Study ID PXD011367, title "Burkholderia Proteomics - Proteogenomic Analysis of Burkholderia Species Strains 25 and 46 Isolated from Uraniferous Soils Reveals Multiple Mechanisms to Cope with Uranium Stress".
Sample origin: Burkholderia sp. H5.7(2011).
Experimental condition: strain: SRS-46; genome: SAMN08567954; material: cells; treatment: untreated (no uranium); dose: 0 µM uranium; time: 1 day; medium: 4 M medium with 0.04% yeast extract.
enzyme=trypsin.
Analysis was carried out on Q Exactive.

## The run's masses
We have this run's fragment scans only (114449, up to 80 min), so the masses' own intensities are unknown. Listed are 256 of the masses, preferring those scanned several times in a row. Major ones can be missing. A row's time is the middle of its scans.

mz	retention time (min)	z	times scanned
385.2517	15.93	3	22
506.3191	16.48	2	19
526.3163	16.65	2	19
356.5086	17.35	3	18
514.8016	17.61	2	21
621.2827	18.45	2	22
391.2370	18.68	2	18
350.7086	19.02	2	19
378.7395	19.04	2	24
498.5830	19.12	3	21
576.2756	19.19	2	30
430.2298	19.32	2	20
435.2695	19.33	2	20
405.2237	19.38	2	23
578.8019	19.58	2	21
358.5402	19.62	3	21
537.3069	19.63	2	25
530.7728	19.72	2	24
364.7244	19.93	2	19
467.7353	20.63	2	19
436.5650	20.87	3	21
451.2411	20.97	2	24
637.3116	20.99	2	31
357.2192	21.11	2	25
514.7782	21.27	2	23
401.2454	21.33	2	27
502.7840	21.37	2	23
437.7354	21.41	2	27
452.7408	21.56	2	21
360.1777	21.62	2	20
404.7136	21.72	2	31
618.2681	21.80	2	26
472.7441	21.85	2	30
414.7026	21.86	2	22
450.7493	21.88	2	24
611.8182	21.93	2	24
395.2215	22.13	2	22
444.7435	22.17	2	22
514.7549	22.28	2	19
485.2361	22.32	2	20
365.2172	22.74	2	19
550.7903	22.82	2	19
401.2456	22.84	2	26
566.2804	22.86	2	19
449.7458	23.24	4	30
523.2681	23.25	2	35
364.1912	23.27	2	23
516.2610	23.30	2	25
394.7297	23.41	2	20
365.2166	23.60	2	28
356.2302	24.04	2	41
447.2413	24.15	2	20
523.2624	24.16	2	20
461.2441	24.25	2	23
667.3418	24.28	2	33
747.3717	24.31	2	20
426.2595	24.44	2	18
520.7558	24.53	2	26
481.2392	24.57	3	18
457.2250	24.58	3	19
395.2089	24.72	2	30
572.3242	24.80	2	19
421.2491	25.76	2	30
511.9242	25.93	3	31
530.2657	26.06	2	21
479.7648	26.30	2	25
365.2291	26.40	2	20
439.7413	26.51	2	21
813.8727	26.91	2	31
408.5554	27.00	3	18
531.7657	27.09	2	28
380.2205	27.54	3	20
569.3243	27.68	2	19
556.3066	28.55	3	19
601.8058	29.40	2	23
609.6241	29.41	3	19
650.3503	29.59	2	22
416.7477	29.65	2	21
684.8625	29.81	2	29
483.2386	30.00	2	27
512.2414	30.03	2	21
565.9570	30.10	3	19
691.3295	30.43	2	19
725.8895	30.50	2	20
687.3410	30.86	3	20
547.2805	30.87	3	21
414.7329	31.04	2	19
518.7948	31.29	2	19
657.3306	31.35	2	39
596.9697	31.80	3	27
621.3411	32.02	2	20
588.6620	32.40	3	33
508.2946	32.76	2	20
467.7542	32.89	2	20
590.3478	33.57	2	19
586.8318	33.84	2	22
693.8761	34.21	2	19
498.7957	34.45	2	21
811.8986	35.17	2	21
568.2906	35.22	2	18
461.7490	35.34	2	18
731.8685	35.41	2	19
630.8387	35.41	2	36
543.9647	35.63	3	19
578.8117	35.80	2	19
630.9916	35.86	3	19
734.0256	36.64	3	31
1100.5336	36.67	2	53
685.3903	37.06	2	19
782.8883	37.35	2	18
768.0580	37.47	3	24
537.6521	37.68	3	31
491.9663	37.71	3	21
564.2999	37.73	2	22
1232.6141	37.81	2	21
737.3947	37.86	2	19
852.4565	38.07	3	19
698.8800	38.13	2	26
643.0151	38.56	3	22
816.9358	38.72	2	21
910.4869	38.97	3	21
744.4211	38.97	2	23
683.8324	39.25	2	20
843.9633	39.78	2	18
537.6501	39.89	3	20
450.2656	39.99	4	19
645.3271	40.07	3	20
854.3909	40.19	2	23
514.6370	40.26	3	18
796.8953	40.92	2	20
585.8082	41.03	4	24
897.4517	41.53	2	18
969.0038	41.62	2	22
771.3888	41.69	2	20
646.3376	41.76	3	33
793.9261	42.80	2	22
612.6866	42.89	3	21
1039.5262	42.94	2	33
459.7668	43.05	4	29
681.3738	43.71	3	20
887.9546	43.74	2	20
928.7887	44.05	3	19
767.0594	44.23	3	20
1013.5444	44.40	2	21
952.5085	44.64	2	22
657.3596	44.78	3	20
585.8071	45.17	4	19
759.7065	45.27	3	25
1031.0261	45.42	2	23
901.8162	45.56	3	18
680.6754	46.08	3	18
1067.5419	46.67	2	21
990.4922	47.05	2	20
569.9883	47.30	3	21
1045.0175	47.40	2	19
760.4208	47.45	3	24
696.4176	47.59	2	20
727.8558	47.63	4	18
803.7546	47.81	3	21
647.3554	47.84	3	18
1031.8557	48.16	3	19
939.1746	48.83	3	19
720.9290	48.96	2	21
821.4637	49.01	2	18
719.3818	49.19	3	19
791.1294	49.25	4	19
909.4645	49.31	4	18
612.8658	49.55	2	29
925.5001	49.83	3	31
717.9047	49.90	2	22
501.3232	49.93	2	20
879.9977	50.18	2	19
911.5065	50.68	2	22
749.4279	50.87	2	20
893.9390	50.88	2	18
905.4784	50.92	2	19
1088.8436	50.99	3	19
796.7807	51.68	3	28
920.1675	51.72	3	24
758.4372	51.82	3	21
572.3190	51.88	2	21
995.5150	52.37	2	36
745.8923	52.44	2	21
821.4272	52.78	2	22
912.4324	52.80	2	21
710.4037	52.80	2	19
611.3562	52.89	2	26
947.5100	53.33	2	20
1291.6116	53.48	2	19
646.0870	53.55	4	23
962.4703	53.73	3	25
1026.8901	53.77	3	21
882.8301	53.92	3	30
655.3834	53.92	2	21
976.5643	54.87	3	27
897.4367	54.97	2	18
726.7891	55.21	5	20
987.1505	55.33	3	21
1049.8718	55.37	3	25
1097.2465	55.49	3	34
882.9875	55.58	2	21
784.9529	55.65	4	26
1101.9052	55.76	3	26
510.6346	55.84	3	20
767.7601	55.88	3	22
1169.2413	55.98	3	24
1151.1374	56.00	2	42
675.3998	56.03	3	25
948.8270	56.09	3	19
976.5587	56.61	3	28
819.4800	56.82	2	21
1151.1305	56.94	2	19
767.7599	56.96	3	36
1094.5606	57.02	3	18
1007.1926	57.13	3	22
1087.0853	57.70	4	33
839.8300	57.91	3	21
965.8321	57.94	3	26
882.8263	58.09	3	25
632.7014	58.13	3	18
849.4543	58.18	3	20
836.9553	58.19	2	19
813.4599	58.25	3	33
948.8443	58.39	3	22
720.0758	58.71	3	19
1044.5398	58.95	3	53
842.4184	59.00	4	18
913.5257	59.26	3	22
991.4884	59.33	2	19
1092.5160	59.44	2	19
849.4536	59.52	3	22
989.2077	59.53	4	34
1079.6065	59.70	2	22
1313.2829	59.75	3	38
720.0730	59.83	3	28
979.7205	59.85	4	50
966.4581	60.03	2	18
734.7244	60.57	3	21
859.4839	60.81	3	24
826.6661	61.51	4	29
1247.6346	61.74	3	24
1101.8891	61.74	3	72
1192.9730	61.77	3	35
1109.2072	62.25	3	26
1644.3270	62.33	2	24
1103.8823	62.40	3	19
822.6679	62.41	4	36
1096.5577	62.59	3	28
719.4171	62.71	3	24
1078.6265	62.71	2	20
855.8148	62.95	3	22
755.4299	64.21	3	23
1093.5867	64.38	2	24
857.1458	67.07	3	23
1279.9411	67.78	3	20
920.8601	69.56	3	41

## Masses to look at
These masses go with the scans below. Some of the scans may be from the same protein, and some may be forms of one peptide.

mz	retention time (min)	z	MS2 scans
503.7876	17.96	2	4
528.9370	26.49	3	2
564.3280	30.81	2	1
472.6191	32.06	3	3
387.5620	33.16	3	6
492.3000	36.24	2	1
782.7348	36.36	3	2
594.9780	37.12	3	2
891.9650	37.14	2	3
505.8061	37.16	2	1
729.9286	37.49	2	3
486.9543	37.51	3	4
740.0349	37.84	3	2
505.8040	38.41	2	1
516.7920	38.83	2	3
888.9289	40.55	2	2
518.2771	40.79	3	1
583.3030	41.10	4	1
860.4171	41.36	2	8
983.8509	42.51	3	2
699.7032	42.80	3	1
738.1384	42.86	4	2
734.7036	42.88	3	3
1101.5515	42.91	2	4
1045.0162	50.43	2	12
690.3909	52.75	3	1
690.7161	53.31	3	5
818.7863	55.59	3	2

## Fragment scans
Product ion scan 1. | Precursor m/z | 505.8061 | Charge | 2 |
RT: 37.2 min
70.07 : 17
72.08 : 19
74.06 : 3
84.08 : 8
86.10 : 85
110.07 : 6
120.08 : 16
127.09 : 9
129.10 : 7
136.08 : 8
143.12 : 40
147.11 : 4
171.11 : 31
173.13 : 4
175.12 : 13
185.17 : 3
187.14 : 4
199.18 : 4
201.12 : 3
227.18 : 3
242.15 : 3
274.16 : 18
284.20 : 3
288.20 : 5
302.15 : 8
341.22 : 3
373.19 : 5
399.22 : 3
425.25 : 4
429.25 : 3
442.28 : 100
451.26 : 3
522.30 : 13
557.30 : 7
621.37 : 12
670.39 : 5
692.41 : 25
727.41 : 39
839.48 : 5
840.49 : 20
Top candidate: AVIGLDPGLR
Estimated probability: 0.99
Protein: RNA-binding transcriptional accessory protein (WK67_12615, A0AAU8UBI9, Burkholderia ubonensis)
Labelled peaks:
70.07 P immonium
72.08 V immonium
86.10 L/I immonium
143.12 a2
171.11 b2
175.12 y1
284.20 b3
288.20 y2
341.22 b4
399.22 int. IGLD
425.25 y4-NH3
442.28 y4
557.30 y5
670.39 y6
727.41 y7
840.49 y8

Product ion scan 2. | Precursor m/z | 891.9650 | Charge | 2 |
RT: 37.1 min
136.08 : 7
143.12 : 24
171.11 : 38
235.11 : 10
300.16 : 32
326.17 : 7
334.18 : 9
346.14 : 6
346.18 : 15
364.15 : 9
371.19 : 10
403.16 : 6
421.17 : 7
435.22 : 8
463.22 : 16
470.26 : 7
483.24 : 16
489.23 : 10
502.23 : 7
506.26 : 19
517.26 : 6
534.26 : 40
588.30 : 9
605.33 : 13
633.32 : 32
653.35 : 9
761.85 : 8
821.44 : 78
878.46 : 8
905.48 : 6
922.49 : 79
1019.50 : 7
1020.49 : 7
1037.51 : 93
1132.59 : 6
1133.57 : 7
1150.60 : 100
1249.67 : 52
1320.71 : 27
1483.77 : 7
Top candidate: GLEYAVIDTPAGLHGNR
Estimated probability: 0.99
Protein: Cobyrinic acid a,c-diamide synthase (WT26_16640, A0A1B4PU80, Burkholderia cepacia)
Labelled peaks:
136.08 Y immonium
143.12 a2
171.11 b2
235.11 int. YA
300.16 b3
334.18 int. YAV
346.14 int. EYA-H2O
346.18 y3
364.15 int. EYA
435.22 a4
463.22 b4
483.24 y4
506.26 a5
534.26 b5
605.33 a6
633.32 b6
653.35 y6
821.44 y8
922.49 y9
1019.50 y10-H2O
1020.49 y10-NH3
1037.51 y10
1132.59 y11-H2O
1133.57 y11-NH3
1150.60 y11
1249.67 y12
1320.71 y13
1483.77 y14

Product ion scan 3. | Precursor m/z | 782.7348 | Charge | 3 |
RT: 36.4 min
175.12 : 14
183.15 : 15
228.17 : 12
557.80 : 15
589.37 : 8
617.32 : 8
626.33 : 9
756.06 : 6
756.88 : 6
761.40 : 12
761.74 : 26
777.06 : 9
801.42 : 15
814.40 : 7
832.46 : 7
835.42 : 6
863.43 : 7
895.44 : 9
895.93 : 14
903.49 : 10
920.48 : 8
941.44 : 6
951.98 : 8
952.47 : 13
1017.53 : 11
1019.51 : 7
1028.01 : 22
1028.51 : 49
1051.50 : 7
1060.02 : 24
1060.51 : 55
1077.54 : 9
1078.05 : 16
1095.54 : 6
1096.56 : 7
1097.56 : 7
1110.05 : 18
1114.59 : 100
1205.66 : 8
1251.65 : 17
Top candidate: KVSELYDM[+15.9949]IHPNANETLTVR
Estimated probability: 0.99
Protein: Thioredoxin peroxidase (BGV66_26795, A0ABD6PXQ8, Burkholderia ubonensis)
Labelled peaks:
175.12 y1
228.17 b2
557.80 y10 2+
589.37 y5
617.32 y11-H2O 2+
626.33 y11 2+
761.40 precursor-CH4SO 3+
761.74 precursor-CH4SO 3+ isotope
777.06 precursor-NH3 3+
832.46 y7
835.42 b7
863.43 y15-CH4SO 2+
895.44 y15 2+
895.93 y15 2+ isotope
903.49 y8
951.98 y16 2+
952.47 y16 2+ isotope
1017.53 y9
1028.01 b18-H2O 2+
1028.51 b18-H2O 2+ isotope
1051.50 y18-NH3 2+
1060.02 y18 2+
1060.51 y18 2+ isotope
1077.54 b9-H2O
1095.54 b9
1097.56 y10-NH3
1114.59 y10
1251.65 y11

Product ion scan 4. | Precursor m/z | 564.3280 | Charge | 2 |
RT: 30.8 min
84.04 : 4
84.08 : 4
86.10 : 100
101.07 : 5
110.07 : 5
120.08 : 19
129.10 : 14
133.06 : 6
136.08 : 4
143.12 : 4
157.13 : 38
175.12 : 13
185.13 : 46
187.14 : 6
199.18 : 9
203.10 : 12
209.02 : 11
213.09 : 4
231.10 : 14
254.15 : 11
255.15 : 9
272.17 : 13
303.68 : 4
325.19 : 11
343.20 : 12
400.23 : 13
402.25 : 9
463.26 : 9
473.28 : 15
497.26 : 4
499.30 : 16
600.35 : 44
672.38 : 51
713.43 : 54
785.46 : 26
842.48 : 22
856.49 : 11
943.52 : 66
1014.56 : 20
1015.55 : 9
Top candidate: IATELTVQPR
Estimated probability: 0.99
Protein: RNA-binding transcriptional accessory protein (WK67_12615, A0AAU8UBI9, Burkholderia ubonensis)
Labelled peaks:
84.04 E-H2O immonium
86.10 L/I immonium
101.07 Q immonium
157.13 a2
175.12 y1
185.13 b2
203.10 int. TE-CO
213.09 int. TE-H2O
231.10 int. TE
255.15 y2-NH3
325.19 int. VQP
400.23 y3
463.26 y8-H2O 2+
499.30 y4
600.35 y5
713.43 y6
842.48 y7
943.52 y8
1014.56 y9

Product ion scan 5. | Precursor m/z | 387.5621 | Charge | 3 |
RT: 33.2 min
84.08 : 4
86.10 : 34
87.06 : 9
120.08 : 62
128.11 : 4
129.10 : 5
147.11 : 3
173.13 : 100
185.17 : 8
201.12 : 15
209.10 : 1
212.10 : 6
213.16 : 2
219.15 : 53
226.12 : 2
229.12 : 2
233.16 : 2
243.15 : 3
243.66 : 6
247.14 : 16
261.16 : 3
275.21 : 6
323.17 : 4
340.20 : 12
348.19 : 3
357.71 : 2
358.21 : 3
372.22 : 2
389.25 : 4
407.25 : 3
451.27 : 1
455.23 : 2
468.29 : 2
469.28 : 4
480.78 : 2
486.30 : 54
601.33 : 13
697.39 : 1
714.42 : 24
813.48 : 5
Top candidate: SLFVIDPNKK
Estimated probability: 0.99
Protein: Thioredoxin peroxidase (BGV66_26795, A0ABD6PXQ8, Burkholderia ubonensis)
Labelled peaks:
84.08 K-NH3 immonium
86.10 L/I immonium
87.06 N immonium
120.08 F immonium
129.10 y1-H2O
147.11 y1
173.13 a2
185.17 int. VI-CO
201.12 b2
212.10 int. PN
213.16 int. VI
219.15 int. FV-CO
229.12 int. ID
233.16 int. LF-CO
243.15 int. NK
243.66 y4 2+
247.14 int. FV
261.16 int. LF
275.21 y2
340.20 int. PNK
348.19 b3
357.71 y6 2+
372.22 y3-NH3
389.25 y3
407.25 y7 2+
455.23 int. DPNK
468.29 y4-H2O
469.28 y4-NH3
480.78 y8 2+
486.30 y4
601.33 y5
697.39 y6-NH3
714.42 y6
813.48 y7

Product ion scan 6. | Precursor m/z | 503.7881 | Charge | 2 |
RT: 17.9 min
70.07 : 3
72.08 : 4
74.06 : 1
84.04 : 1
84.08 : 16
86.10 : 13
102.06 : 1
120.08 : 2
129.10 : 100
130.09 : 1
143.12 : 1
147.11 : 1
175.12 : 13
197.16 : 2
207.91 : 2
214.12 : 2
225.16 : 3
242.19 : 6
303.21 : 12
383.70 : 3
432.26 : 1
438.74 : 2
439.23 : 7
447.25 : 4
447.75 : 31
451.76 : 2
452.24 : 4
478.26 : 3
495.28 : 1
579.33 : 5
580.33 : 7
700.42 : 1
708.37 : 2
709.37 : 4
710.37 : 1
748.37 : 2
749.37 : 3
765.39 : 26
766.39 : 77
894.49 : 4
Top candidate: LKGEFEKR
Estimated probability: 0.99
Protein: Thioredoxin peroxidase (BGV66_26795, A0ABD6PXQ8, Burkholderia ubonensis)
Labelled peaks:
84.04 E-H2O immonium
84.08 K-NH3 immonium
86.10 L/I immonium
102.06 E immonium
120.08 F immonium
175.12 y1
225.16 b2-NH3
242.19 b2
303.21 y2
432.26 y3
438.74 y7-NH3 2+
447.25 y7 2+
495.28 precursor-NH3 2+
579.33 y4
708.37 y5
765.39 y6

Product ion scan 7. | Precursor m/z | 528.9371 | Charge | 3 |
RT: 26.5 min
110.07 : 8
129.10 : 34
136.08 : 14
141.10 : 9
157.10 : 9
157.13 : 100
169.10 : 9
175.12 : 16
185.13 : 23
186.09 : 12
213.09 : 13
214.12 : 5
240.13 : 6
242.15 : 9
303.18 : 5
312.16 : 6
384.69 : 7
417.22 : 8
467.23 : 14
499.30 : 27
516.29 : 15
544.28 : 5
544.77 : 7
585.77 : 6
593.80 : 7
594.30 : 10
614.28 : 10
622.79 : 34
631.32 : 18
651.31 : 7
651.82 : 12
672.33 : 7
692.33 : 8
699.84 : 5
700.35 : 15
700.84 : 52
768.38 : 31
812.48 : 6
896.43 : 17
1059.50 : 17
Top candidate: AIGVGQYQHDVNQR
Estimated probability: 0.99
Protein: RNA-binding transcriptional accessory protein (WK67_12615, A0AAU8UBI9, Burkholderia ubonensis)
Labelled peaks:
110.07 H immonium
129.10 int. GV-CO
136.08 Y immonium
157.10 int. GV
157.13 a2
175.12 y1
185.13 b2
186.09 int. GQ
214.12 int. VN
242.15 b3
303.18 y2
384.69 y6 2+
417.22 y3
516.29 y4
585.77 y9-NH3 2+
622.79 y10 2+
631.32 y5
672.33 y11 2+
692.33 y12-NH3 2+
700.84 y12 2+
768.38 y6
896.43 y7
1059.50 y8

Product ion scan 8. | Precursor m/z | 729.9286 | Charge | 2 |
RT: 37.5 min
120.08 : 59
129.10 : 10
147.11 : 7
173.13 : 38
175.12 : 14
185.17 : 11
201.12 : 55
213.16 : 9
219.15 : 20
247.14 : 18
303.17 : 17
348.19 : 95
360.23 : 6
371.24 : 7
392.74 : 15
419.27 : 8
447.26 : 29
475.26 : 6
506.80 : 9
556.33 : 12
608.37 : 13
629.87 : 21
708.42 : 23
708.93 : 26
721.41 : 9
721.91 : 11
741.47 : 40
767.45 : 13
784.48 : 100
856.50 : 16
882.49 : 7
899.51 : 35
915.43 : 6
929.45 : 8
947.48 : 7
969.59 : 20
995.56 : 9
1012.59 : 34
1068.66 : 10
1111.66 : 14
Top candidate: SLFVIDPNKK[+43.0058]VR
Estimated probability: 0.45
Lower-ranked matches: SLFVIDPNK[+43.0058]KVR (0.40)
Protein: Thioredoxin peroxidase (BGV66_26795, A0ABD6PXQ8, Burkholderia ubonensis)
Labelled peaks (first sequence):
120.08 F immonium
173.13 a2
175.12 y1
185.17 int. VI-CO
201.12 b2
213.16 int. VI
219.15 int. FV-CO
247.14 int. FV
348.19 b3
360.23 int. LFV
392.74 y6 2+
419.27 a4
447.26 b4
475.26 int. FVID
506.80 y8 2+
556.33 y9 2+
629.87 y10 2+
721.41 precursor-NH3 2+
721.91 precursor-NH3 2+ isotope
767.45 y6-NH3
784.48 y6
882.49 y7-NH3
899.51 y7
995.56 y8-NH3
1012.59 y8
1111.66 y9

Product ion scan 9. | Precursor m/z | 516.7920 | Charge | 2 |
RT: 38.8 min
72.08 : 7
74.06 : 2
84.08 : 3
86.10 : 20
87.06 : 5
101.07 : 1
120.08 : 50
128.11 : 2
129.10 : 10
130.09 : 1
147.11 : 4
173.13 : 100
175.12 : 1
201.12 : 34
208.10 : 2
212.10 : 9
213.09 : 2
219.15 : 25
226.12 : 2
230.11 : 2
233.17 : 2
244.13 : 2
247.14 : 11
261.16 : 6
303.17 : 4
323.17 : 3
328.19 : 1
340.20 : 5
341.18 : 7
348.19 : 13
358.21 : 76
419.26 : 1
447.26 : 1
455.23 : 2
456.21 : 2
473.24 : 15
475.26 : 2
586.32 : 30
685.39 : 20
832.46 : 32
Against scan 5, the neutral mass is about 128.10 Da lighter. Recurring here: scan 5's b2, b3 and y1. Moved by the same mass: that scan's y3 to 261.16 (y2 here), y4 to 358.21 (y3 here), y5 to 473.24 (y4 here), y6 to 586.32 (y5 here), y7 to 685.39 (y6 here).
Top candidate: SLFVIDPNK
Estimated probability: 0.99
Protein: Thioredoxin peroxidase (BGV66_26795, A0ABD6PXQ8, Burkholderia ubonensis)
Labelled peaks:
72.08 V immonium
84.08 K-NH3 immonium
86.10 L/I immonium
87.06 N immonium
120.08 F immonium
129.10 y1-H2O
130.09 y1-NH3
147.11 y1
173.13 a2
201.12 b2
212.10 int. PN
213.09 int. DP
219.15 int. FV-CO
244.13 y2-NH3
247.14 int. FV
261.16 y2
328.19 int. VID
340.20 y3-H2O
341.18 y3-NH3
348.19 b3
358.21 y3
419.26 a4
447.26 b4
455.23 y4-H2O
456.21 y4-NH3
473.24 y4
475.26 int. FVID
586.32 y5
685.39 y6
832.46 y7

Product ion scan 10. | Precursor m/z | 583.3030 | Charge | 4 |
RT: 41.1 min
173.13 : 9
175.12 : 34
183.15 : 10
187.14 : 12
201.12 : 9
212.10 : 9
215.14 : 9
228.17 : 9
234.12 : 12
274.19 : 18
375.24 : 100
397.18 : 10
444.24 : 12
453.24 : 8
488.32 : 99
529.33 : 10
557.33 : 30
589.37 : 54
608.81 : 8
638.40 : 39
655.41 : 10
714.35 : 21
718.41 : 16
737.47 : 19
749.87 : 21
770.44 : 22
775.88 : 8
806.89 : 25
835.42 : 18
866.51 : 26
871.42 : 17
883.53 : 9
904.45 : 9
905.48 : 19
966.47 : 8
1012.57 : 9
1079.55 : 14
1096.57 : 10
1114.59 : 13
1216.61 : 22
Against scan 3, the neutral mass is about 16.00 Da lighter. Shared peaks include that scan's b2, b7, y1, y5 and y10. Shifted by that mass: that scan's b9 to 1079.55.
Top candidate: KVSELYDMIHPNANETLTVR
Estimated probability: 0.99
Protein: Thioredoxin peroxidase (BGV66_26795, A0ABD6PXQ8, Burkholderia ubonensis)
Labelled peaks:
173.13 int. TV-CO
175.12 y1
187.14 int. TL-CO
201.12 int. TV
212.10 int. PN
215.14 int. TL
228.17 b2
274.19 y2
375.24 y3
397.18 int. PNAN
488.32 y4
529.33 a5
557.33 b5
589.37 y5
608.81 b10 2+
714.35 b12 2+
718.41 y6
749.87 b13 2+
806.89 b14 2+
835.42 b7
871.42 b15 2+
966.47 b8
1079.55 b9
1096.57 y10-H2O
1114.59 y10
1216.61 b10

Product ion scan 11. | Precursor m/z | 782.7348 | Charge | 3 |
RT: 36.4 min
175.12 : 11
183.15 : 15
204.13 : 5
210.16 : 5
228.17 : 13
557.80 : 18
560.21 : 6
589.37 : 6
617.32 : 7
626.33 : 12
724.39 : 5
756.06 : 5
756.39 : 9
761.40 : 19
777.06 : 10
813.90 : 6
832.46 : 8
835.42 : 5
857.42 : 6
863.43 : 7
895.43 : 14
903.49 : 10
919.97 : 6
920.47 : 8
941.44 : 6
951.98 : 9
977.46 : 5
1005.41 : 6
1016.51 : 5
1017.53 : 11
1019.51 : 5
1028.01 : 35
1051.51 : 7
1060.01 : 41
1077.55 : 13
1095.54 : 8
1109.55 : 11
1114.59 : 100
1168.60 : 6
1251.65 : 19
Same precursor as scan 3 and at about the same time. Recurring here: that scan's y9, y10, y10 2+, y11, y11 2+, y15 2+, y16 2+ and y18 2+.
Top candidate: KVSELYDM[+15.9949]IHPNANETLTVR
Estimated probability: 0.99
Protein: Thioredoxin peroxidase (BGV66_26795, A0ABD6PXQ8, Burkholderia ubonensis)
Labelled peaks:
175.12 y1
210.16 b2-H2O
228.17 b2
557.80 y10 2+
589.37 y5
617.32 y11-H2O 2+
626.33 y11 2+
724.39 y13-CH4SO 2+
756.39 y13 2+
761.40 precursor-CH4SO 3+
777.06 precursor-NH3 3+
813.90 y14 2+
832.46 y7
835.42 b7
863.43 y15-CH4SO 2+
895.43 y15 2+
903.49 y8
951.98 y16 2+
1017.53 y9
1028.01 y18-CH4SO 2+
1060.01 y18 2+
1077.55 y19-CH4SO 2+
1095.54 b9
1109.55 y19 2+
1114.59 y10
1168.60 b10-CH4SO
1251.65 y11

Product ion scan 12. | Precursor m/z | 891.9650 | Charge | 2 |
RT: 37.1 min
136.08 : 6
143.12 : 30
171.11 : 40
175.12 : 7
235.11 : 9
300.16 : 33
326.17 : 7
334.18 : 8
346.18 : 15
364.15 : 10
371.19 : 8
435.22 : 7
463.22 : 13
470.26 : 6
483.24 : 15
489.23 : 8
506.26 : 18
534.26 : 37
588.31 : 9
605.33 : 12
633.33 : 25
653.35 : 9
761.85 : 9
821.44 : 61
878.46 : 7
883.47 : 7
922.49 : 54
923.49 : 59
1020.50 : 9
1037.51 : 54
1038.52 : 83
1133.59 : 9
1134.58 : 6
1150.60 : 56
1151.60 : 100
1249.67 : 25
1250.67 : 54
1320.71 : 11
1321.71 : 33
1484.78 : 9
Same precursor as scan 2 and at about the same time. Shared peaks include scan 2's y4, y6, y8, y9, y10, y11, y12 and y13.
Top candidate: GLEYAVIDTPAGLHGNR
Estimated probability: 0.99
Protein: Cobyrinic acid a,c-diamide synthase (WT26_16640, A0A1B4PU80, Burkholderia cepacia)
Labelled peaks:
136.08 Y immonium
143.12 a2
171.11 b2
175.12 y1
235.11 int. YA
300.16 b3
334.18 int. YAV
346.18 y3
364.15 int. EYA
435.22 a4
463.22 b4
483.24 y4
506.26 a5
534.26 b5
605.33 a6
633.33 b6
653.35 y6
821.44 y8
922.49 y9
923.49 y9 isotope
1037.51 y10
1150.60 y11
1249.67 y12
1320.71 y13

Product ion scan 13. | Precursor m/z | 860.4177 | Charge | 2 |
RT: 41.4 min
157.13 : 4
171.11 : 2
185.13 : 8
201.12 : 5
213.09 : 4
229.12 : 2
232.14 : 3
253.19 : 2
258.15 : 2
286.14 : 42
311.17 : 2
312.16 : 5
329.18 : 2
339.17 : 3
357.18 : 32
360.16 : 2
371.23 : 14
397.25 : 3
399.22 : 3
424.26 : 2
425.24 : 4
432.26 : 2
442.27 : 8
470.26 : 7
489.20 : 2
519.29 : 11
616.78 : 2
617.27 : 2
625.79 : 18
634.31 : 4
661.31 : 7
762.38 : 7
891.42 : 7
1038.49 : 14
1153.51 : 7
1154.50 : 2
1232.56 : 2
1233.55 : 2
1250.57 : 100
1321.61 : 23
Top candidate: LGDIAPDFEQDSSLGR
Estimated probability: 0.99
Protein: Thioredoxin peroxidase (BGV66_26795, A0ABD6PXQ8, Burkholderia ubonensis)
Labelled peaks:
157.13 int. IA-CO
171.11 b2
185.13 int. IA
201.12 int. SL
213.09 int. PD
229.12 int. DI
232.14 y2
258.15 a3
286.14 b3
357.18 int. GDIA
360.16 int. PDF
371.23 a4
399.22 b4
432.26 y4
442.27 a5
470.26 b5
489.20 int. PDFE
519.29 y5
616.78 y11-H2O 2+
617.27 y11-NH3 2+
625.79 y11 2+
634.31 y6
661.31 y12 2+
762.38 y7
891.42 y8
1038.49 y9
1153.51 y10
1232.56 y11-H2O
1233.55 y11-NH3
1250.57 y11
1321.61 y12

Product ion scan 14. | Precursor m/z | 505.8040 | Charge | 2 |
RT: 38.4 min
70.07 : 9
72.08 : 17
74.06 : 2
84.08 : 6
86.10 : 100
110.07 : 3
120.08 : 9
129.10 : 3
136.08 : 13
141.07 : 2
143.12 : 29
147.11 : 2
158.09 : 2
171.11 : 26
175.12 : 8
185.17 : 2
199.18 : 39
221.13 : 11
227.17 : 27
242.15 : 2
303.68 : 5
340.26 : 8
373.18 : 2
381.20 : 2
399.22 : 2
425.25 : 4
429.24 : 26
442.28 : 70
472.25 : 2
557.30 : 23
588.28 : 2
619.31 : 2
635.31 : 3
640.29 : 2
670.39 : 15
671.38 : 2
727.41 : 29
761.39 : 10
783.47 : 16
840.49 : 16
The same precursor as scan 1. Shared peaks include scan 1's b2, y1, y4, y5, y6, y7 and y8.
Top candidate: AVIGLDPGLR
Estimated probability: 0.99
Protein: RNA-binding transcriptional accessory protein (WK67_12615, A0AAU8UBI9, Burkholderia ubonensis)
Labelled peaks:
70.07 P immonium
72.08 V immonium
86.10 L/I immonium
143.12 a2
158.09 y1-NH3
171.11 b2
175.12 y1
399.22 int. IGLD
425.25 y4-NH3
442.28 y4
557.30 y5
670.39 y6
727.41 y7
840.49 y8

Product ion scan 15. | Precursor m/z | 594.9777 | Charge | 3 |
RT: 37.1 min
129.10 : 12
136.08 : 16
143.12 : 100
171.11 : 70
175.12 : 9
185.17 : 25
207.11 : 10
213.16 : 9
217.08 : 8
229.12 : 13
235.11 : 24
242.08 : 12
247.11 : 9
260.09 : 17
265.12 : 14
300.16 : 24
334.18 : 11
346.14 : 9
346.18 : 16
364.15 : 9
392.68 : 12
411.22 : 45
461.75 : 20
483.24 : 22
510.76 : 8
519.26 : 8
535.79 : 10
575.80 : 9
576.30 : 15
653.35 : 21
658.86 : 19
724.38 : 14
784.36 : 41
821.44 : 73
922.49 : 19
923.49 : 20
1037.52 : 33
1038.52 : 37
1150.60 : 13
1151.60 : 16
The same neutral mass as scan 2, in a different charge state and at about the same time. The peaks in common include that scan's b3, y3, y4, y6, y8, y9, y10 and y11.
Top candidate: GLEYAVIDTPAGLHGNR
Estimated probability: 0.99
Protein: Cobyrinic acid a,c-diamide synthase (WT26_16640, A0A1B4PU80, Burkholderia cepacia)
Labelled peaks:
136.08 Y immonium
143.12 a2
171.11 b2
175.12 y1
185.17 int. VI-CO
207.11 int. YA-CO
213.16 int. VI
217.08 int. DT
229.12 int. ID
235.11 int. YA
300.16 b3
334.18 int. YAV
346.14 int. EYA-H2O
346.18 y3
364.15 int. EYA
411.22 y8 2+
461.75 y9 2+
483.24 y4
519.26 y10 2+
575.80 y11 2+
653.35 y6
724.38 y7
821.44 y8
922.49 y9
923.49 y9 isotope
1037.52 y10
1038.52 y10 isotope
1150.60 y11
1151.60 y11 isotope

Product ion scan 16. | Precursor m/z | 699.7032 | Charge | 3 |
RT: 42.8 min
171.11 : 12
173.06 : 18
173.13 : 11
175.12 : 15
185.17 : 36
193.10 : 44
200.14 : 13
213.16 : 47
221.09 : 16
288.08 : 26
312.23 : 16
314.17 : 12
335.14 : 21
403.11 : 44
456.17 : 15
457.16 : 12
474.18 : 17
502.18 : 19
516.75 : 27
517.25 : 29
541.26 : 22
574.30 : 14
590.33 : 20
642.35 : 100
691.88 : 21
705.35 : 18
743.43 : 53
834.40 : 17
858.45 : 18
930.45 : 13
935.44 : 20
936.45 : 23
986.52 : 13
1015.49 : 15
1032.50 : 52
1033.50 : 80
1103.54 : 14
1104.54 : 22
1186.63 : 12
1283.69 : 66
Top candidate: DGDDVVIVPSLQDPEELKK via the M+1 peak
Estimated probability: 0.99
Protein: a variant or close relative of Thioredoxin peroxidase (BGV66_26795, A0ABD6PXQ8, Burkholderia ubonensis)
Labelled peaks:
173.06 b2
288.08 b3
312.23 int. VVI
314.17 int. DVV
403.11 b4
474.18 a5
502.18 b5
541.26 int. PSLQD
642.35 y11 2+
691.88 y12 2+
743.43 y6
858.45 y7
986.52 y8
1186.63 y10
1283.69 y11

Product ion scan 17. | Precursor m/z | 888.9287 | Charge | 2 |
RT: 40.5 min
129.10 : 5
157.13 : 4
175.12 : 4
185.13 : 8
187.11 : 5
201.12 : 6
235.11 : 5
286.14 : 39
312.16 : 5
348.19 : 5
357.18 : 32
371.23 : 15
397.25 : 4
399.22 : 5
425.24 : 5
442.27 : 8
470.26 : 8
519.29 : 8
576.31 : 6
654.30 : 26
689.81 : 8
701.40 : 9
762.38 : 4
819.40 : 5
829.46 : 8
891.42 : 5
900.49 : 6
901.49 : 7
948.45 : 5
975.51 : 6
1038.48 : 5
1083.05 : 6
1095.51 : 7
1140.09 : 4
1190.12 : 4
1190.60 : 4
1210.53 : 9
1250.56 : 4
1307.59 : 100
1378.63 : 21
Top candidate: LGDIAPD[+57.0215]FEQDSSLGR
Estimated probability: 0.30
Lower-ranked matches: LGDIAPDFE[+57.0215]QDSSLGR (0.20); LGDIAPDFEQD[+57.0215]SSLGR (0.20)
Protein: Thioredoxin peroxidase (BGV66_26795, A0ABD6PXQ8, Burkholderia ubonensis), if the peptide is right
Labelled peaks (first sequence):
157.13 int. IA-CO
175.12 y1
185.13 int. IA
201.12 int. SL
286.14 b3
357.18 int. GDIA
371.23 a4
399.22 b4
442.27 a5
470.26 b5
519.29 y5
654.30 y11 2+
689.81 y12 2+
762.38 y7
891.42 y8
1038.48 y9
1210.53 y10
1307.59 y11
1378.63 y12

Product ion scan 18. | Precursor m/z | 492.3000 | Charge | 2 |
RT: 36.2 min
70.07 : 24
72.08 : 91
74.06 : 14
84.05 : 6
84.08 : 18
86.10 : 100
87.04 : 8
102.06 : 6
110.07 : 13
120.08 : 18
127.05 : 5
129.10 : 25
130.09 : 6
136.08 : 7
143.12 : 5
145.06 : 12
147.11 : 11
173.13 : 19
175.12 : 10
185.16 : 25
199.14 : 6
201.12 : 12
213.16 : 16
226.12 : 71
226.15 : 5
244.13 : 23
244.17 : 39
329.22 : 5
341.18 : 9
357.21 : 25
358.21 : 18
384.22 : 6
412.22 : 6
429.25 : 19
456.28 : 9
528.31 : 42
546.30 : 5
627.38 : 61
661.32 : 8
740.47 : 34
Top candidate: [+43.0058]-TVIVVANPK
Estimated probability: 0.90
Protein: Cobyrinic acid a,c-diamide synthase (WT26_16640, A0A1B4PU80, Burkholderia cepacia)
Labelled peaks:
70.07 P immonium
72.08 V immonium
74.06 T immonium
84.08 K-NH3 immonium
86.10 L/I immonium
129.10 y1-H2O
130.09 y1-NH3
145.06 b1
147.11 y1
185.16 int. VI-CO
199.14 int. VV
213.16 int. VI
226.12 b2-H2O
226.15 y2-H2O
244.13 b2
244.17 y2
329.22 a3
341.18 y3-NH3
357.21 b3
358.21 y3
384.22 int. VVAN
412.22 y4-NH3
429.25 y4
456.28 b4
528.31 y5
627.38 y6
740.47 y7

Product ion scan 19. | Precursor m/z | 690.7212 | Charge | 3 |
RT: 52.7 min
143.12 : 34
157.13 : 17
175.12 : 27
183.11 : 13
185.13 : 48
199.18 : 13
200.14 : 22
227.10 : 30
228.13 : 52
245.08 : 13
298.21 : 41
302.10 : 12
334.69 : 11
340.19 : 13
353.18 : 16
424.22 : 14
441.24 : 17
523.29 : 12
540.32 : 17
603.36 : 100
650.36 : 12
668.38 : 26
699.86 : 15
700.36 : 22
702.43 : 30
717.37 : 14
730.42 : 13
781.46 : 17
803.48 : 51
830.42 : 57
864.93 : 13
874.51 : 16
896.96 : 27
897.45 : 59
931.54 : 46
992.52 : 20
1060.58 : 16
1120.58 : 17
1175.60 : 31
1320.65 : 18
Top candidate: QVAAAVQLLDEGATVPFIAR via the M+1 peak
Estimated probability: 0.99
Protein: RNA-binding transcriptional accessory protein (WK67_12615, A0AAU8UBI9, Burkholderia ubonensis)
Labelled peaks:
157.13 int. IA-CO
175.12 y1
185.13 int. IA
200.14 a2
228.13 b2
245.08 int. DE
302.10 int. DEG
353.18 b4-NH3
424.22 b5-NH3
441.24 b5
523.29 b6-NH3
540.32 b6
603.36 y5
650.36 b7-H2O
668.38 b7
702.43 y6
781.46 b8
803.48 y7
931.54 y9
1060.58 y10
1175.60 y11

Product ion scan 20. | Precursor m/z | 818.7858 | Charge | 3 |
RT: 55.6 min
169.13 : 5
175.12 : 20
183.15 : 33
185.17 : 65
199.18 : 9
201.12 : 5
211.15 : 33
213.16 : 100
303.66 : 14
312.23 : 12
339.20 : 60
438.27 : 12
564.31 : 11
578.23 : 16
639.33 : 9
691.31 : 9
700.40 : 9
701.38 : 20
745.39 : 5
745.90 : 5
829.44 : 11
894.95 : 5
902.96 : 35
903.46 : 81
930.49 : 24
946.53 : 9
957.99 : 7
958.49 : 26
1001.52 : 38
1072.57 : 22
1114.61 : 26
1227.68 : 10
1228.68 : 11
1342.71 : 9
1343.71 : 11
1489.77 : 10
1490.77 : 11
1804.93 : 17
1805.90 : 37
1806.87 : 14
Top candidate: VIVPLQPSMFDILATQHFLER
Estimated probability: 0.99
Protein: Cobyrinic acid a,c-diamide synthase (WT26_16640, A0A1B4PU80, Burkholderia cepacia)
Labelled peaks:
175.12 y1
183.15 int. PL-CO
185.17 a2
211.15 int. PL
213.16 b2
312.23 b3
339.20 int. PLQ
438.27 int. VPLQ
564.31 y4
578.23 int. PSMFD
691.31 int. PSMFDI
701.38 y5
745.39 y12 2+
745.90 y12 2+ isotope
829.44 y6
902.96 y15 2+
930.49 y7
957.99 y16-H2O 2+
958.49 y16-NH3 2+
1001.52 y8
1114.61 y9
1227.68 y10
1228.68 y10 isotope
1342.71 y11
1343.71 y11 isotope
1489.77 y12
1490.77 y12 isotope
1804.93 y15

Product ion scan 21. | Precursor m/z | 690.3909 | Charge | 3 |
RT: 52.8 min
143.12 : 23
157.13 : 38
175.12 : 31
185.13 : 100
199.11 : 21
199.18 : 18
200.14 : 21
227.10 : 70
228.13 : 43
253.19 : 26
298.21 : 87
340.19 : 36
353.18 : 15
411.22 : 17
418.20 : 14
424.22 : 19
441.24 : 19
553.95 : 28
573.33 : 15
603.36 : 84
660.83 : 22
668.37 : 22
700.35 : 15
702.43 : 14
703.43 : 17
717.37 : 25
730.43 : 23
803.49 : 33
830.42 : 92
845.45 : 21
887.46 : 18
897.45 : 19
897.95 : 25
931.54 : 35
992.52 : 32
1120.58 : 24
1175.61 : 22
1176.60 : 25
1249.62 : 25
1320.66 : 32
Top candidate: QVAAAVQLLDEGATVPFIAR
Estimated probability: 0.90
Protein: RNA-binding transcriptional accessory protein (WK67_12615, A0AAU8UBI9, Burkholderia ubonensis)
Labelled peaks:
175.12 y1
200.14 a2
228.13 b2
353.18 b4-NH3
424.22 b5-NH3
441.24 b5
603.36 y5
668.37 b7
702.43 y6
803.49 y7
931.54 y9
1120.58 b11-H2O
1175.61 y11
1249.62 b13-NH3

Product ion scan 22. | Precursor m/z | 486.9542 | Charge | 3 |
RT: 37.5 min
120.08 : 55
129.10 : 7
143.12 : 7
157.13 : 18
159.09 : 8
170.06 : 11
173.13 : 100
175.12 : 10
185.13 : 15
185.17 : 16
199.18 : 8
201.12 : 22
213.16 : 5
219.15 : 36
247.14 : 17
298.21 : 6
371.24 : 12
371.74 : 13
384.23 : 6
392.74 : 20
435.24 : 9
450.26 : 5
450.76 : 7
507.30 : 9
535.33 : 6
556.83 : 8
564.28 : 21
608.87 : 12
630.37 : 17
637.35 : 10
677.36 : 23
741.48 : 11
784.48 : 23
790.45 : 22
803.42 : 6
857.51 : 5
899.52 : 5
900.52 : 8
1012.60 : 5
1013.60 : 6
Top candidate: SLFVIDPNK[+43.0058]KVR
Estimated probability: 0.20
Lower-ranked matches: SLFVIDPNKK[+43.0058]VR (0.15)
Protein: Thioredoxin peroxidase (BGV66_26795, A0ABD6PXQ8, Burkholderia ubonensis), if the peptide is right
Labelled peaks (first sequence):
120.08 F immonium
173.13 a2
175.12 y1
185.17 int. VI-CO
201.12 b2
213.16 int. VI
219.15 int. FV-CO
247.14 int. FV
384.23 y6-NH3 2+
392.74 y6 2+
450.26 y7 2+
784.48 y6
1012.60 y8

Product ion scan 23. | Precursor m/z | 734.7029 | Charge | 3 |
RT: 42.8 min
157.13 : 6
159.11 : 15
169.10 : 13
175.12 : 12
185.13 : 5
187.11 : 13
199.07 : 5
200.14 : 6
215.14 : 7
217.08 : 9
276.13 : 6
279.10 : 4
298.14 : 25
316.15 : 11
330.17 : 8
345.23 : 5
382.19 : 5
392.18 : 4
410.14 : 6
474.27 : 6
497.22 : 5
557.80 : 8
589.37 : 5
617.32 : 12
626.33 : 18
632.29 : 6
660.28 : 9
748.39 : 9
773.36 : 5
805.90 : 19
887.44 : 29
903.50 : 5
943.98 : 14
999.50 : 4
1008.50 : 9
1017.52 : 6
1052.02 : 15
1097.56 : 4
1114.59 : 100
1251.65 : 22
Against scan 10, this peptide measures about 128.10 Da lighter. The peaks in common include scan 10's y1, y5 and y10.
Top candidate: VSELYDMIHPNANETLTVR
Estimated probability: 0.99
Protein: Thioredoxin peroxidase (BGV66_26795, A0ABD6PXQ8, Burkholderia ubonensis)
Labelled peaks:
159.11 a2
169.10 b2-H2O
175.12 y1
187.11 b2
199.07 int. SE-H2O
215.14 int. TL
217.08 int. SE
279.10 int. YD
298.14 b3-H2O
316.15 b3
330.17 int. SEL
382.19 int. MIH
392.18 int. LYD
410.14 int. YDM
497.22 int. DMIH
557.80 y10 2+
589.37 y5
617.32 y11-H2O 2+
626.33 y11 2+
748.39 y13 2+
805.90 y14 2+
887.44 y15 2+
903.50 y8
943.98 y16 2+
999.50 y17-H2O 2+
1008.50 y17 2+
1052.02 y18 2+
1097.56 y10-NH3
1114.59 y10
1251.65 y11

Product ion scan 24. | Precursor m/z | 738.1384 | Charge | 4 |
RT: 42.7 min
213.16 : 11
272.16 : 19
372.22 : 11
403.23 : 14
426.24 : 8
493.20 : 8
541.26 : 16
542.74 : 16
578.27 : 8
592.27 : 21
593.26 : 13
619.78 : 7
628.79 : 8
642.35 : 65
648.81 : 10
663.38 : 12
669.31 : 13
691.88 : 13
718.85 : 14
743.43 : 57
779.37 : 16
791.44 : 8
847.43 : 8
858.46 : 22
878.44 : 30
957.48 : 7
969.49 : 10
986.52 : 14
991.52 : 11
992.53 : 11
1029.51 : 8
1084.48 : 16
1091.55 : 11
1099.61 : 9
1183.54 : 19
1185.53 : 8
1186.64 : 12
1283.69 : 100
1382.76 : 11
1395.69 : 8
Top candidate: VATPGNWKDGDDVVIVPSLQDPEELKK
Estimated probability: 0.90
Protein: a variant or close relative of Thioredoxin peroxidase (BGV66_26795, A0ABD6PXQ8, Burkholderia ubonensis)
Labelled peaks:
213.16 int. VI
272.16 b3
372.22 y6 2+
426.24 b5
541.26 int. PSLQD
619.78 b12-H2O 2+
642.35 y11 2+
669.31 b13-H2O 2+
691.88 y12 2+
718.85 b14-H2O 2+
743.43 y6
858.46 y7
969.49 b9
986.52 y8
1099.61 y9
1186.64 y10
1283.69 y11
1382.76 y12
Further peaks fit a co-eluting peptide: LGEHNIDVLEGNEQFINAAK [z=3] - y4 403.23, y6 663.38, b7 779.37, y7 791.44, b8 878.44, b9 991.52, y10 1091.55

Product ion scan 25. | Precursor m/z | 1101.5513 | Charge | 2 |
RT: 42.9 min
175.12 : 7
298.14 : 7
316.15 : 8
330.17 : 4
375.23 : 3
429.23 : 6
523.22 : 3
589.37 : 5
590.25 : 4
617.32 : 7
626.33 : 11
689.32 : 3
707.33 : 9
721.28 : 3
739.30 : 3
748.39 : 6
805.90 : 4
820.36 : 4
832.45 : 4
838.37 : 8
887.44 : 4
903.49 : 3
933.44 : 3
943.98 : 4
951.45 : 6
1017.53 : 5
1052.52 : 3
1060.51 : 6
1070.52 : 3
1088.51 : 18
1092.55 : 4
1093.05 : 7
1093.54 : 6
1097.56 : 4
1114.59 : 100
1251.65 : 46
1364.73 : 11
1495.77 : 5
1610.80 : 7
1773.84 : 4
Same neutral mass as scan 23, at another charge and at about the same time. The peaks in common include scan 23's y8, y10, y11, y11 2+, y13 2+, y14 2+, y15 2+ and y16 2+.
Top candidate: VSELYDMIHPNANETLTVR
Estimated probability: 0.99
Protein: Thioredoxin peroxidase (BGV66_26795, A0ABD6PXQ8, Burkholderia ubonensis)
Labelled peaks:
175.12 y1
298.14 b3-H2O
316.15 b3
330.17 int. SEL
375.23 y3
429.23 b4
523.22 int. LYDM
589.37 y5
617.32 y11-H2O 2+
626.33 y11 2+
689.32 b6-H2O
707.33 b6
748.39 y13 2+
805.90 y14 2+
820.36 b7-H2O
832.45 y7
838.37 b7
887.44 y15 2+
903.49 y8
933.44 b8-H2O
943.98 y16 2+
951.45 b8
1017.53 y9
1060.51 a9
1088.51 b9
1092.55 precursor-H2O 2+
1093.05 precursor-H2O 2+ isotope
1097.56 y10-NH3
1114.59 y10
1251.65 y11
1364.73 y12
1495.77 y13
1610.80 y14
1773.84 y15

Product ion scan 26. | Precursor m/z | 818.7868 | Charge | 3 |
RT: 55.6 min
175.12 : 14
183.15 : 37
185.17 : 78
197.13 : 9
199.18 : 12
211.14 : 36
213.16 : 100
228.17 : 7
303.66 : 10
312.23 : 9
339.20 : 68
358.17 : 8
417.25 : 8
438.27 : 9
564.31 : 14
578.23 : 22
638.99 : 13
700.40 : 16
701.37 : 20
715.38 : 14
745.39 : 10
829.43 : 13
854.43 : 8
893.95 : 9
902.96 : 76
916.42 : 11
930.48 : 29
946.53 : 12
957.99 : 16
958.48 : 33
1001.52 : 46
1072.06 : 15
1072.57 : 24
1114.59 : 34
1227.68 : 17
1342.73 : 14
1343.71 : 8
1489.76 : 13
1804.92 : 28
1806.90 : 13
The same precursor as scan 20 and at about the same time. Recurring here: that scan's y6, y7, y8, y9, y10, y12 2+, y15 and y15 2+.
Top candidate: VIVPLQPSMFDILATQHFLER
Estimated probability: 0.99
Protein: Cobyrinic acid a,c-diamide synthase (WT26_16640, A0A1B4PU80, Burkholderia cepacia)
Labelled peaks:
175.12 y1
183.15 int. PL-CO
185.17 a2
197.13 int. VP
211.14 int. PL
213.16 b2
312.23 b3
339.20 int. PLQ
417.25 y3
438.27 int. VPLQ
564.31 y4
578.23 int. PSMFD
701.37 y5
745.39 y12 2+
829.43 y6
854.43 y14 2+
893.95 y15-H2O 2+
902.96 y15 2+
930.48 y7
957.99 y16-H2O 2+
958.48 y16-NH3 2+
1001.52 y8
1072.06 y18 2+
1072.57 y18 2+ isotope
1114.59 y9
1227.68 y10
1804.92 y15

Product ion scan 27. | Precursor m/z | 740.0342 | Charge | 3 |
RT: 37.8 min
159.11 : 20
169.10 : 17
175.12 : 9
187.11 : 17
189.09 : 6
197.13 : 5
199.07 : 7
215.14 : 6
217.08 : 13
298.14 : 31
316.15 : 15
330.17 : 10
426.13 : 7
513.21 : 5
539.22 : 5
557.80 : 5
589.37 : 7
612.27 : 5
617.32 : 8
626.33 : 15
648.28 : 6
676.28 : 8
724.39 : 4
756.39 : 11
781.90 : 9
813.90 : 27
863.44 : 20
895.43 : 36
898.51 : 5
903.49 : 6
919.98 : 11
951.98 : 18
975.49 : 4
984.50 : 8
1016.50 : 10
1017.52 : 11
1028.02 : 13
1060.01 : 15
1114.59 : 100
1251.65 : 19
Against scan 25, the neutral mass is about 15.99 Da heavier. The peaks in common include scan 25's b3, y1, y5, y8, y10, y11 and y11 2+. Shifted by that mass, divided by the ion's charge: that scan's y13 2+ to 756.39, y14 2+ to 813.90, y15 2+ to 895.43, y16 2+ to 951.98.
Top candidate: VSELYDM[+15.9949]IHPNANETLTVR
Estimated probability: 0.99
Protein: Thioredoxin peroxidase (BGV66_26795, A0ABD6PXQ8, Burkholderia ubonensis)
Labelled peaks:
159.11 a2
169.10 b2-H2O
175.12 y1
187.11 b2
189.09 int. SE-CO
197.13 int. TL-H2O
199.07 int. SE-H2O
215.14 int. TL
217.08 int. SE
298.14 b3-H2O
316.15 b3
330.17 int. SEL
426.13 int. YDM[+15.9949]
513.21 int. DM[+15.9949]IH
539.22 int. LYDM[+15.9949]
557.80 y10 2+
589.37 y5
617.32 y11-H2O 2+
626.33 y11 2+
724.39 y13-CH4SO 2+
756.39 y13 2+
781.90 y14-CH4SO 2+
813.90 y14 2+
863.44 y15-CH4SO 2+
895.43 y15 2+
903.49 y8
919.98 y16-CH4SO 2+
951.98 y16 2+
984.50 y17-CH4SO 2+
1016.50 y17 2+
1028.02 y18-CH4SO 2+
1060.01 y18 2+
1114.59 y10
1251.65 y11

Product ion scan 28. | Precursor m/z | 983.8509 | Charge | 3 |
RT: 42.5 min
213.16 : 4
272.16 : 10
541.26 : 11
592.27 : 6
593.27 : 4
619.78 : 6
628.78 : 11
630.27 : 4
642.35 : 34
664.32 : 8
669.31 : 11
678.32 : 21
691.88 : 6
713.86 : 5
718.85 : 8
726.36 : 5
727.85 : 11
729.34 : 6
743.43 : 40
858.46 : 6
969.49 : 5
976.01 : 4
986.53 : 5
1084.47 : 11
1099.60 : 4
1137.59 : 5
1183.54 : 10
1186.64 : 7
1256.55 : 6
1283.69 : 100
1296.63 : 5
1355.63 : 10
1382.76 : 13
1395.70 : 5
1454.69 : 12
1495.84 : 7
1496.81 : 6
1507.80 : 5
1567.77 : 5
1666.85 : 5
Same neutral mass as scan 24, at another charge and at about the same time. Shared peaks include that scan's y6, y7, y9, y10, y11, y11 2+, y12 and y12 2+.
Top candidate: VATPGNWKDGDDVVIVPSLQDPEELKK
Estimated probability: 0.99
Protein: a variant or close relative of Thioredoxin peroxidase (BGV66_26795, A0ABD6PXQ8, Burkholderia ubonensis)
Labelled peaks:
213.16 int. VI
272.16 b3
541.26 int. PSLQD
619.78 b12-H2O 2+
628.78 b12 2+
642.35 y11 2+
669.31 b13-H2O 2+
678.32 b13 2+
691.88 y12 2+
718.85 b14-H2O 2+
726.36 b7
727.85 b14 2+
743.43 y6
858.46 y7
969.49 b9
1099.60 y9
1186.64 y10
1256.55 b12
1283.69 y11
1355.63 b13
1382.76 y12
1454.69 b14
1495.84 y13
1567.77 b15
1666.85 b16

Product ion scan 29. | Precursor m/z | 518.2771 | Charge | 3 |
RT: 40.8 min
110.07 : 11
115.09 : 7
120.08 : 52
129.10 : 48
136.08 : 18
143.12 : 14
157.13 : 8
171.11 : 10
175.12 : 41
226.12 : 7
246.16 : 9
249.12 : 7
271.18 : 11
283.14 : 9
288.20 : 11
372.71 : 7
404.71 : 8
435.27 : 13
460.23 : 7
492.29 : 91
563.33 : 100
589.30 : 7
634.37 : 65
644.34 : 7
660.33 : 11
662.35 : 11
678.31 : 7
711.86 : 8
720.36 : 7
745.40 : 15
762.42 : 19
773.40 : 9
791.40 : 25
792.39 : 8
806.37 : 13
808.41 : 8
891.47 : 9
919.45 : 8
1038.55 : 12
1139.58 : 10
Top candidate: LGDKTFEQAAGFLR
Estimated probability: 0.99
Protein: RNA-binding transcriptional accessory protein (WK67_12615, A0AAU8UBI9, Burkholderia ubonensis)
Labelled peaks:
120.08 F immonium
143.12 a2
171.11 b2
175.12 y1
249.12 int. TF
271.18 y2-NH3
288.20 y2
435.27 y3
460.23 b8 2+
492.29 y4
563.33 y5
634.37 y6
644.34 b6-H2O
662.35 b6
711.86 y13-NH3 2+
720.36 y13 2+
745.40 y7-NH3
762.42 y7
791.40 b7
891.47 y8
919.45 b8
1038.55 y9
1139.58 y10

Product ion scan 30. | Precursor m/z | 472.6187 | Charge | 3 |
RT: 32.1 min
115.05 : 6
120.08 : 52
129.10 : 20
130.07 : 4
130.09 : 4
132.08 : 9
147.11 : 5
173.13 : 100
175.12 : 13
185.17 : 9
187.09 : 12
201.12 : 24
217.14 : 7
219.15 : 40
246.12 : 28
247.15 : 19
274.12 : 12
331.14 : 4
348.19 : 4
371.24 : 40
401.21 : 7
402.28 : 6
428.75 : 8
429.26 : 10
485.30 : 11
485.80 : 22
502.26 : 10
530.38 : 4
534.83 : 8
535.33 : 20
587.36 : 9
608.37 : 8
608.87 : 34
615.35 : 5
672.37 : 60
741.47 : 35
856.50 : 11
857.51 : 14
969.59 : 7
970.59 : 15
Against scan 5, this peptide measures about 255.17 Da heavier. The peaks in common include that scan's b2 and b3. Moved by the same mass, divided by the ion's charge: that scan's y1 to 402.28 (y3 here), y2 to 530.38 (y4 here), y4 to 741.47 (y6 here), y4 2+ to 371.24 (y6 2+ here), y5 to 856.50 (y7 here).
Top candidate: SLFVIDPNKKVR
Estimated probability: 0.99
Protein: Thioredoxin peroxidase (BGV66_26795, A0ABD6PXQ8, Burkholderia ubonensis)
Labelled peaks:
120.08 F immonium
173.13 a2
175.12 y1
201.12 b2
219.15 int. FV-CO
247.15 int. FV
348.19 b3
371.24 y6 2+
402.28 y3
428.75 y7 2+
485.30 y8 2+
530.38 y4
534.83 y9 2+
608.37 y10 2+
741.47 y6
856.50 y7
969.59 y8

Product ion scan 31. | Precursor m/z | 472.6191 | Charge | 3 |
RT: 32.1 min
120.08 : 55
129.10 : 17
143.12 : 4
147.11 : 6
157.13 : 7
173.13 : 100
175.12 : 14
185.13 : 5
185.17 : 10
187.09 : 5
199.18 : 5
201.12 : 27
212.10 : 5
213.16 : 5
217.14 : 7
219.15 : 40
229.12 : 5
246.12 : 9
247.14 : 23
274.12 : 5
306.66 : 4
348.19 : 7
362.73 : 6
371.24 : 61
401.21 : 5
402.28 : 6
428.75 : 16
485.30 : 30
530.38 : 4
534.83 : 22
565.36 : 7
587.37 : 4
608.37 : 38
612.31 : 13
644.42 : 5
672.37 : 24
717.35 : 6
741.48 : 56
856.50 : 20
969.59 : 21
The same precursor as scan 30 and at about the same time. Shared peaks include scan 30's y6, y6 2+, y7, y7 2+, y8, y8 2+, y9 2+ and y10 2+.
Top candidate: SLFVIDPNKKVR
Estimated probability: 0.99
Protein: Thioredoxin peroxidase (BGV66_26795, A0ABD6PXQ8, Burkholderia ubonensis)
Labelled peaks:
120.08 F immonium
173.13 a2
175.12 y1
185.17 int. VI-CO
201.12 b2
212.10 int. PN
213.16 int. VI
219.15 int. FV-CO
229.12 int. ID
247.14 int. FV
348.19 b3
362.73 y6-NH3 2+
371.24 y6 2+
402.28 y3
428.75 y7 2+
485.30 y8 2+
530.38 y4
534.83 y9 2+
608.37 y10 2+
644.42 y5
741.48 y6
856.50 y7
969.59 y8

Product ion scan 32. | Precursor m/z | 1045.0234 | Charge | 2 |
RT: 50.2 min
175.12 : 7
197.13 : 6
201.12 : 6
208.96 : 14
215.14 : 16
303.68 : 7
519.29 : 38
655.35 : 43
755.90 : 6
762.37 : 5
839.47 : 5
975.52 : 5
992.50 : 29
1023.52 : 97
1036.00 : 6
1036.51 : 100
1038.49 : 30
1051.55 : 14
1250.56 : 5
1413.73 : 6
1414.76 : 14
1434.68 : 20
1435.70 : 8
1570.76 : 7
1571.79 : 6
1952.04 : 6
Top candidate: [+43.0058]-GLRLGDIAPDFEQDSSLGR
Estimated probability: 0.35
Protein: Thioredoxin peroxidase (BGV66_26795, A0ABD6PXQ8, Burkholderia ubonensis), if the peptide is right
Labelled peaks:
175.12 y1
201.12 int. SL
519.29 y5
655.35 b6
762.37 y7
839.47 b8
1036.00 precursor-H2O 2+
1036.51 precursor-NH3 2+
1038.49 y9
1051.55 b10
1250.56 y11
1434.68 y13
1570.76 b14

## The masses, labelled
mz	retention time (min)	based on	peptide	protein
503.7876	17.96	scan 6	LKGEFEKR	Thioredoxin peroxidase (A0ABD6PXQ8)
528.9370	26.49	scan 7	AIGVGQYQHDVNQR	RNA-binding transcriptional accessory protein (A0AAU8UBI9)
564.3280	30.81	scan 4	IATELTVQPR	RNA-binding transcriptional accessory protein (A0AAU8UBI9)
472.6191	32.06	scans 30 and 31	SLFVIDPNKKVR	Thioredoxin peroxidase (A0ABD6PXQ8)
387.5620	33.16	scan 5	SLFVIDPNKK	Thioredoxin peroxidase (A0ABD6PXQ8)
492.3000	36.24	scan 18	[+43.0058]-TVIVVANPK	Cobyrinic acid a,c-diamide synthase (A0A1B4PU80)
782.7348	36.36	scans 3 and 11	KVSELYDM[+15.9949]IHPNANETLTVR	Thioredoxin peroxidase (A0ABD6PXQ8)
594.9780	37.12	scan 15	GLEYAVIDTPAGLHGNR	Cobyrinic acid a,c-diamide synthase (A0A1B4PU80)
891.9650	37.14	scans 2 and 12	GLEYAVIDTPAGLHGNR	Cobyrinic acid a,c-diamide synthase (A0A1B4PU80)
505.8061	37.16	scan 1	AVIGLDPGLR	RNA-binding transcriptional accessory protein (A0AAU8UBI9)
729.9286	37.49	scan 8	SLFVIDPNKK[+43.0058]VR (site uncertain)	Thioredoxin peroxidase (A0ABD6PXQ8)
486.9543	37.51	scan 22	SLFVIDPNK[+43.0058]KVR (only a guess)	Thioredoxin peroxidase (A0ABD6PXQ8), if the peptide is right
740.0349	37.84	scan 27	VSELYDM[+15.9949]IHPNANETLTVR	Thioredoxin peroxidase (A0ABD6PXQ8)
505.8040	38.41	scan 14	AVIGLDPGLR	RNA-binding transcriptional accessory protein (A0AAU8UBI9)
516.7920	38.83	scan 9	SLFVIDPNK	Thioredoxin peroxidase (A0ABD6PXQ8)
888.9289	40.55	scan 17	LGDIAPD[+57.0215]FEQDSSLGR (only a guess)	Thioredoxin peroxidase (A0ABD6PXQ8), if the peptide is right
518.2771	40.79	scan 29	LGDKTFEQAAGFLR	RNA-binding transcriptional accessory protein (A0AAU8UBI9)
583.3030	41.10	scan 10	KVSELYDMIHPNANETLTVR	Thioredoxin peroxidase (A0ABD6PXQ8)
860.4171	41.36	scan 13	LGDIAPDFEQDSSLGR	Thioredoxin peroxidase (A0ABD6PXQ8)
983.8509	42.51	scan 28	VATPGNWKDGDDVVIVPSLQDPEELKK	a variant or close relative of Thioredoxin peroxidase (A0ABD6PXQ8)
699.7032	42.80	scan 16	DGDDVVIVPSLQDPEELKK via the M+1 peak	a variant or close relative of Thioredoxin peroxidase (A0ABD6PXQ8)
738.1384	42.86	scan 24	VATPGNWKDGDDVVIVPSLQDPEELKK	a variant or close relative of Thioredoxin peroxidase (A0ABD6PXQ8)
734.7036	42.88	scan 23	VSELYDMIHPNANETLTVR	Thioredoxin peroxidase (A0ABD6PXQ8)
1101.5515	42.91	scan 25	VSELYDMIHPNANETLTVR	Thioredoxin peroxidase (A0ABD6PXQ8)
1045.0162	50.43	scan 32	[+43.0058]-GLRLGDIAPDFEQDSSLGR (only a guess)	Thioredoxin peroxidase (A0ABD6PXQ8), if the peptide is right
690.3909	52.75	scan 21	QVAAAVQLLDEGATVPFIAR	RNA-binding transcriptional accessory protein (A0AAU8UBI9)
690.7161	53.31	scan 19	QVAAAVQLLDEGATVPFIAR via the M+1 peak	RNA-binding transcriptional accessory protein (A0AAU8UBI9)
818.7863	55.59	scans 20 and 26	VIVPLQPSMFDILATQHFLER	Cobyrinic acid a,c-diamide synthase (A0A1B4PU80)

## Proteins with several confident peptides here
- Scans 1, 4, 7, 14, 19, 21 and 29: 5 peptides of RNA-binding transcriptional accessory protein (WK67_12615, A0AAU8UBI9, Burkholderia ubonensis). These scans cover residues 13-42, 331-340, 469-482 and 547-560 of its 775 residues.
- Scans 2, 12, 15, 18, 20 and 26: 3 peptides of Cobyrinic acid a,c-diamide synthase (WT26_16640, A0A1B4PU80, Burkholderia cepacia). These scans cover residues 2-10, 74-90 and 101-121 of its 213 residues.
- Scans 3, 5, 6, 8, 9, 10, 11, 13, 16, 23, 24, 25, 27, 28, 30 and 31: 9 peptides of Thioredoxin peroxidase (BGV66_26795, A0ABD6PXQ8, Burkholderia ubonensis) or of its close relatives. Scans 17, 22 and 32 may belong here too.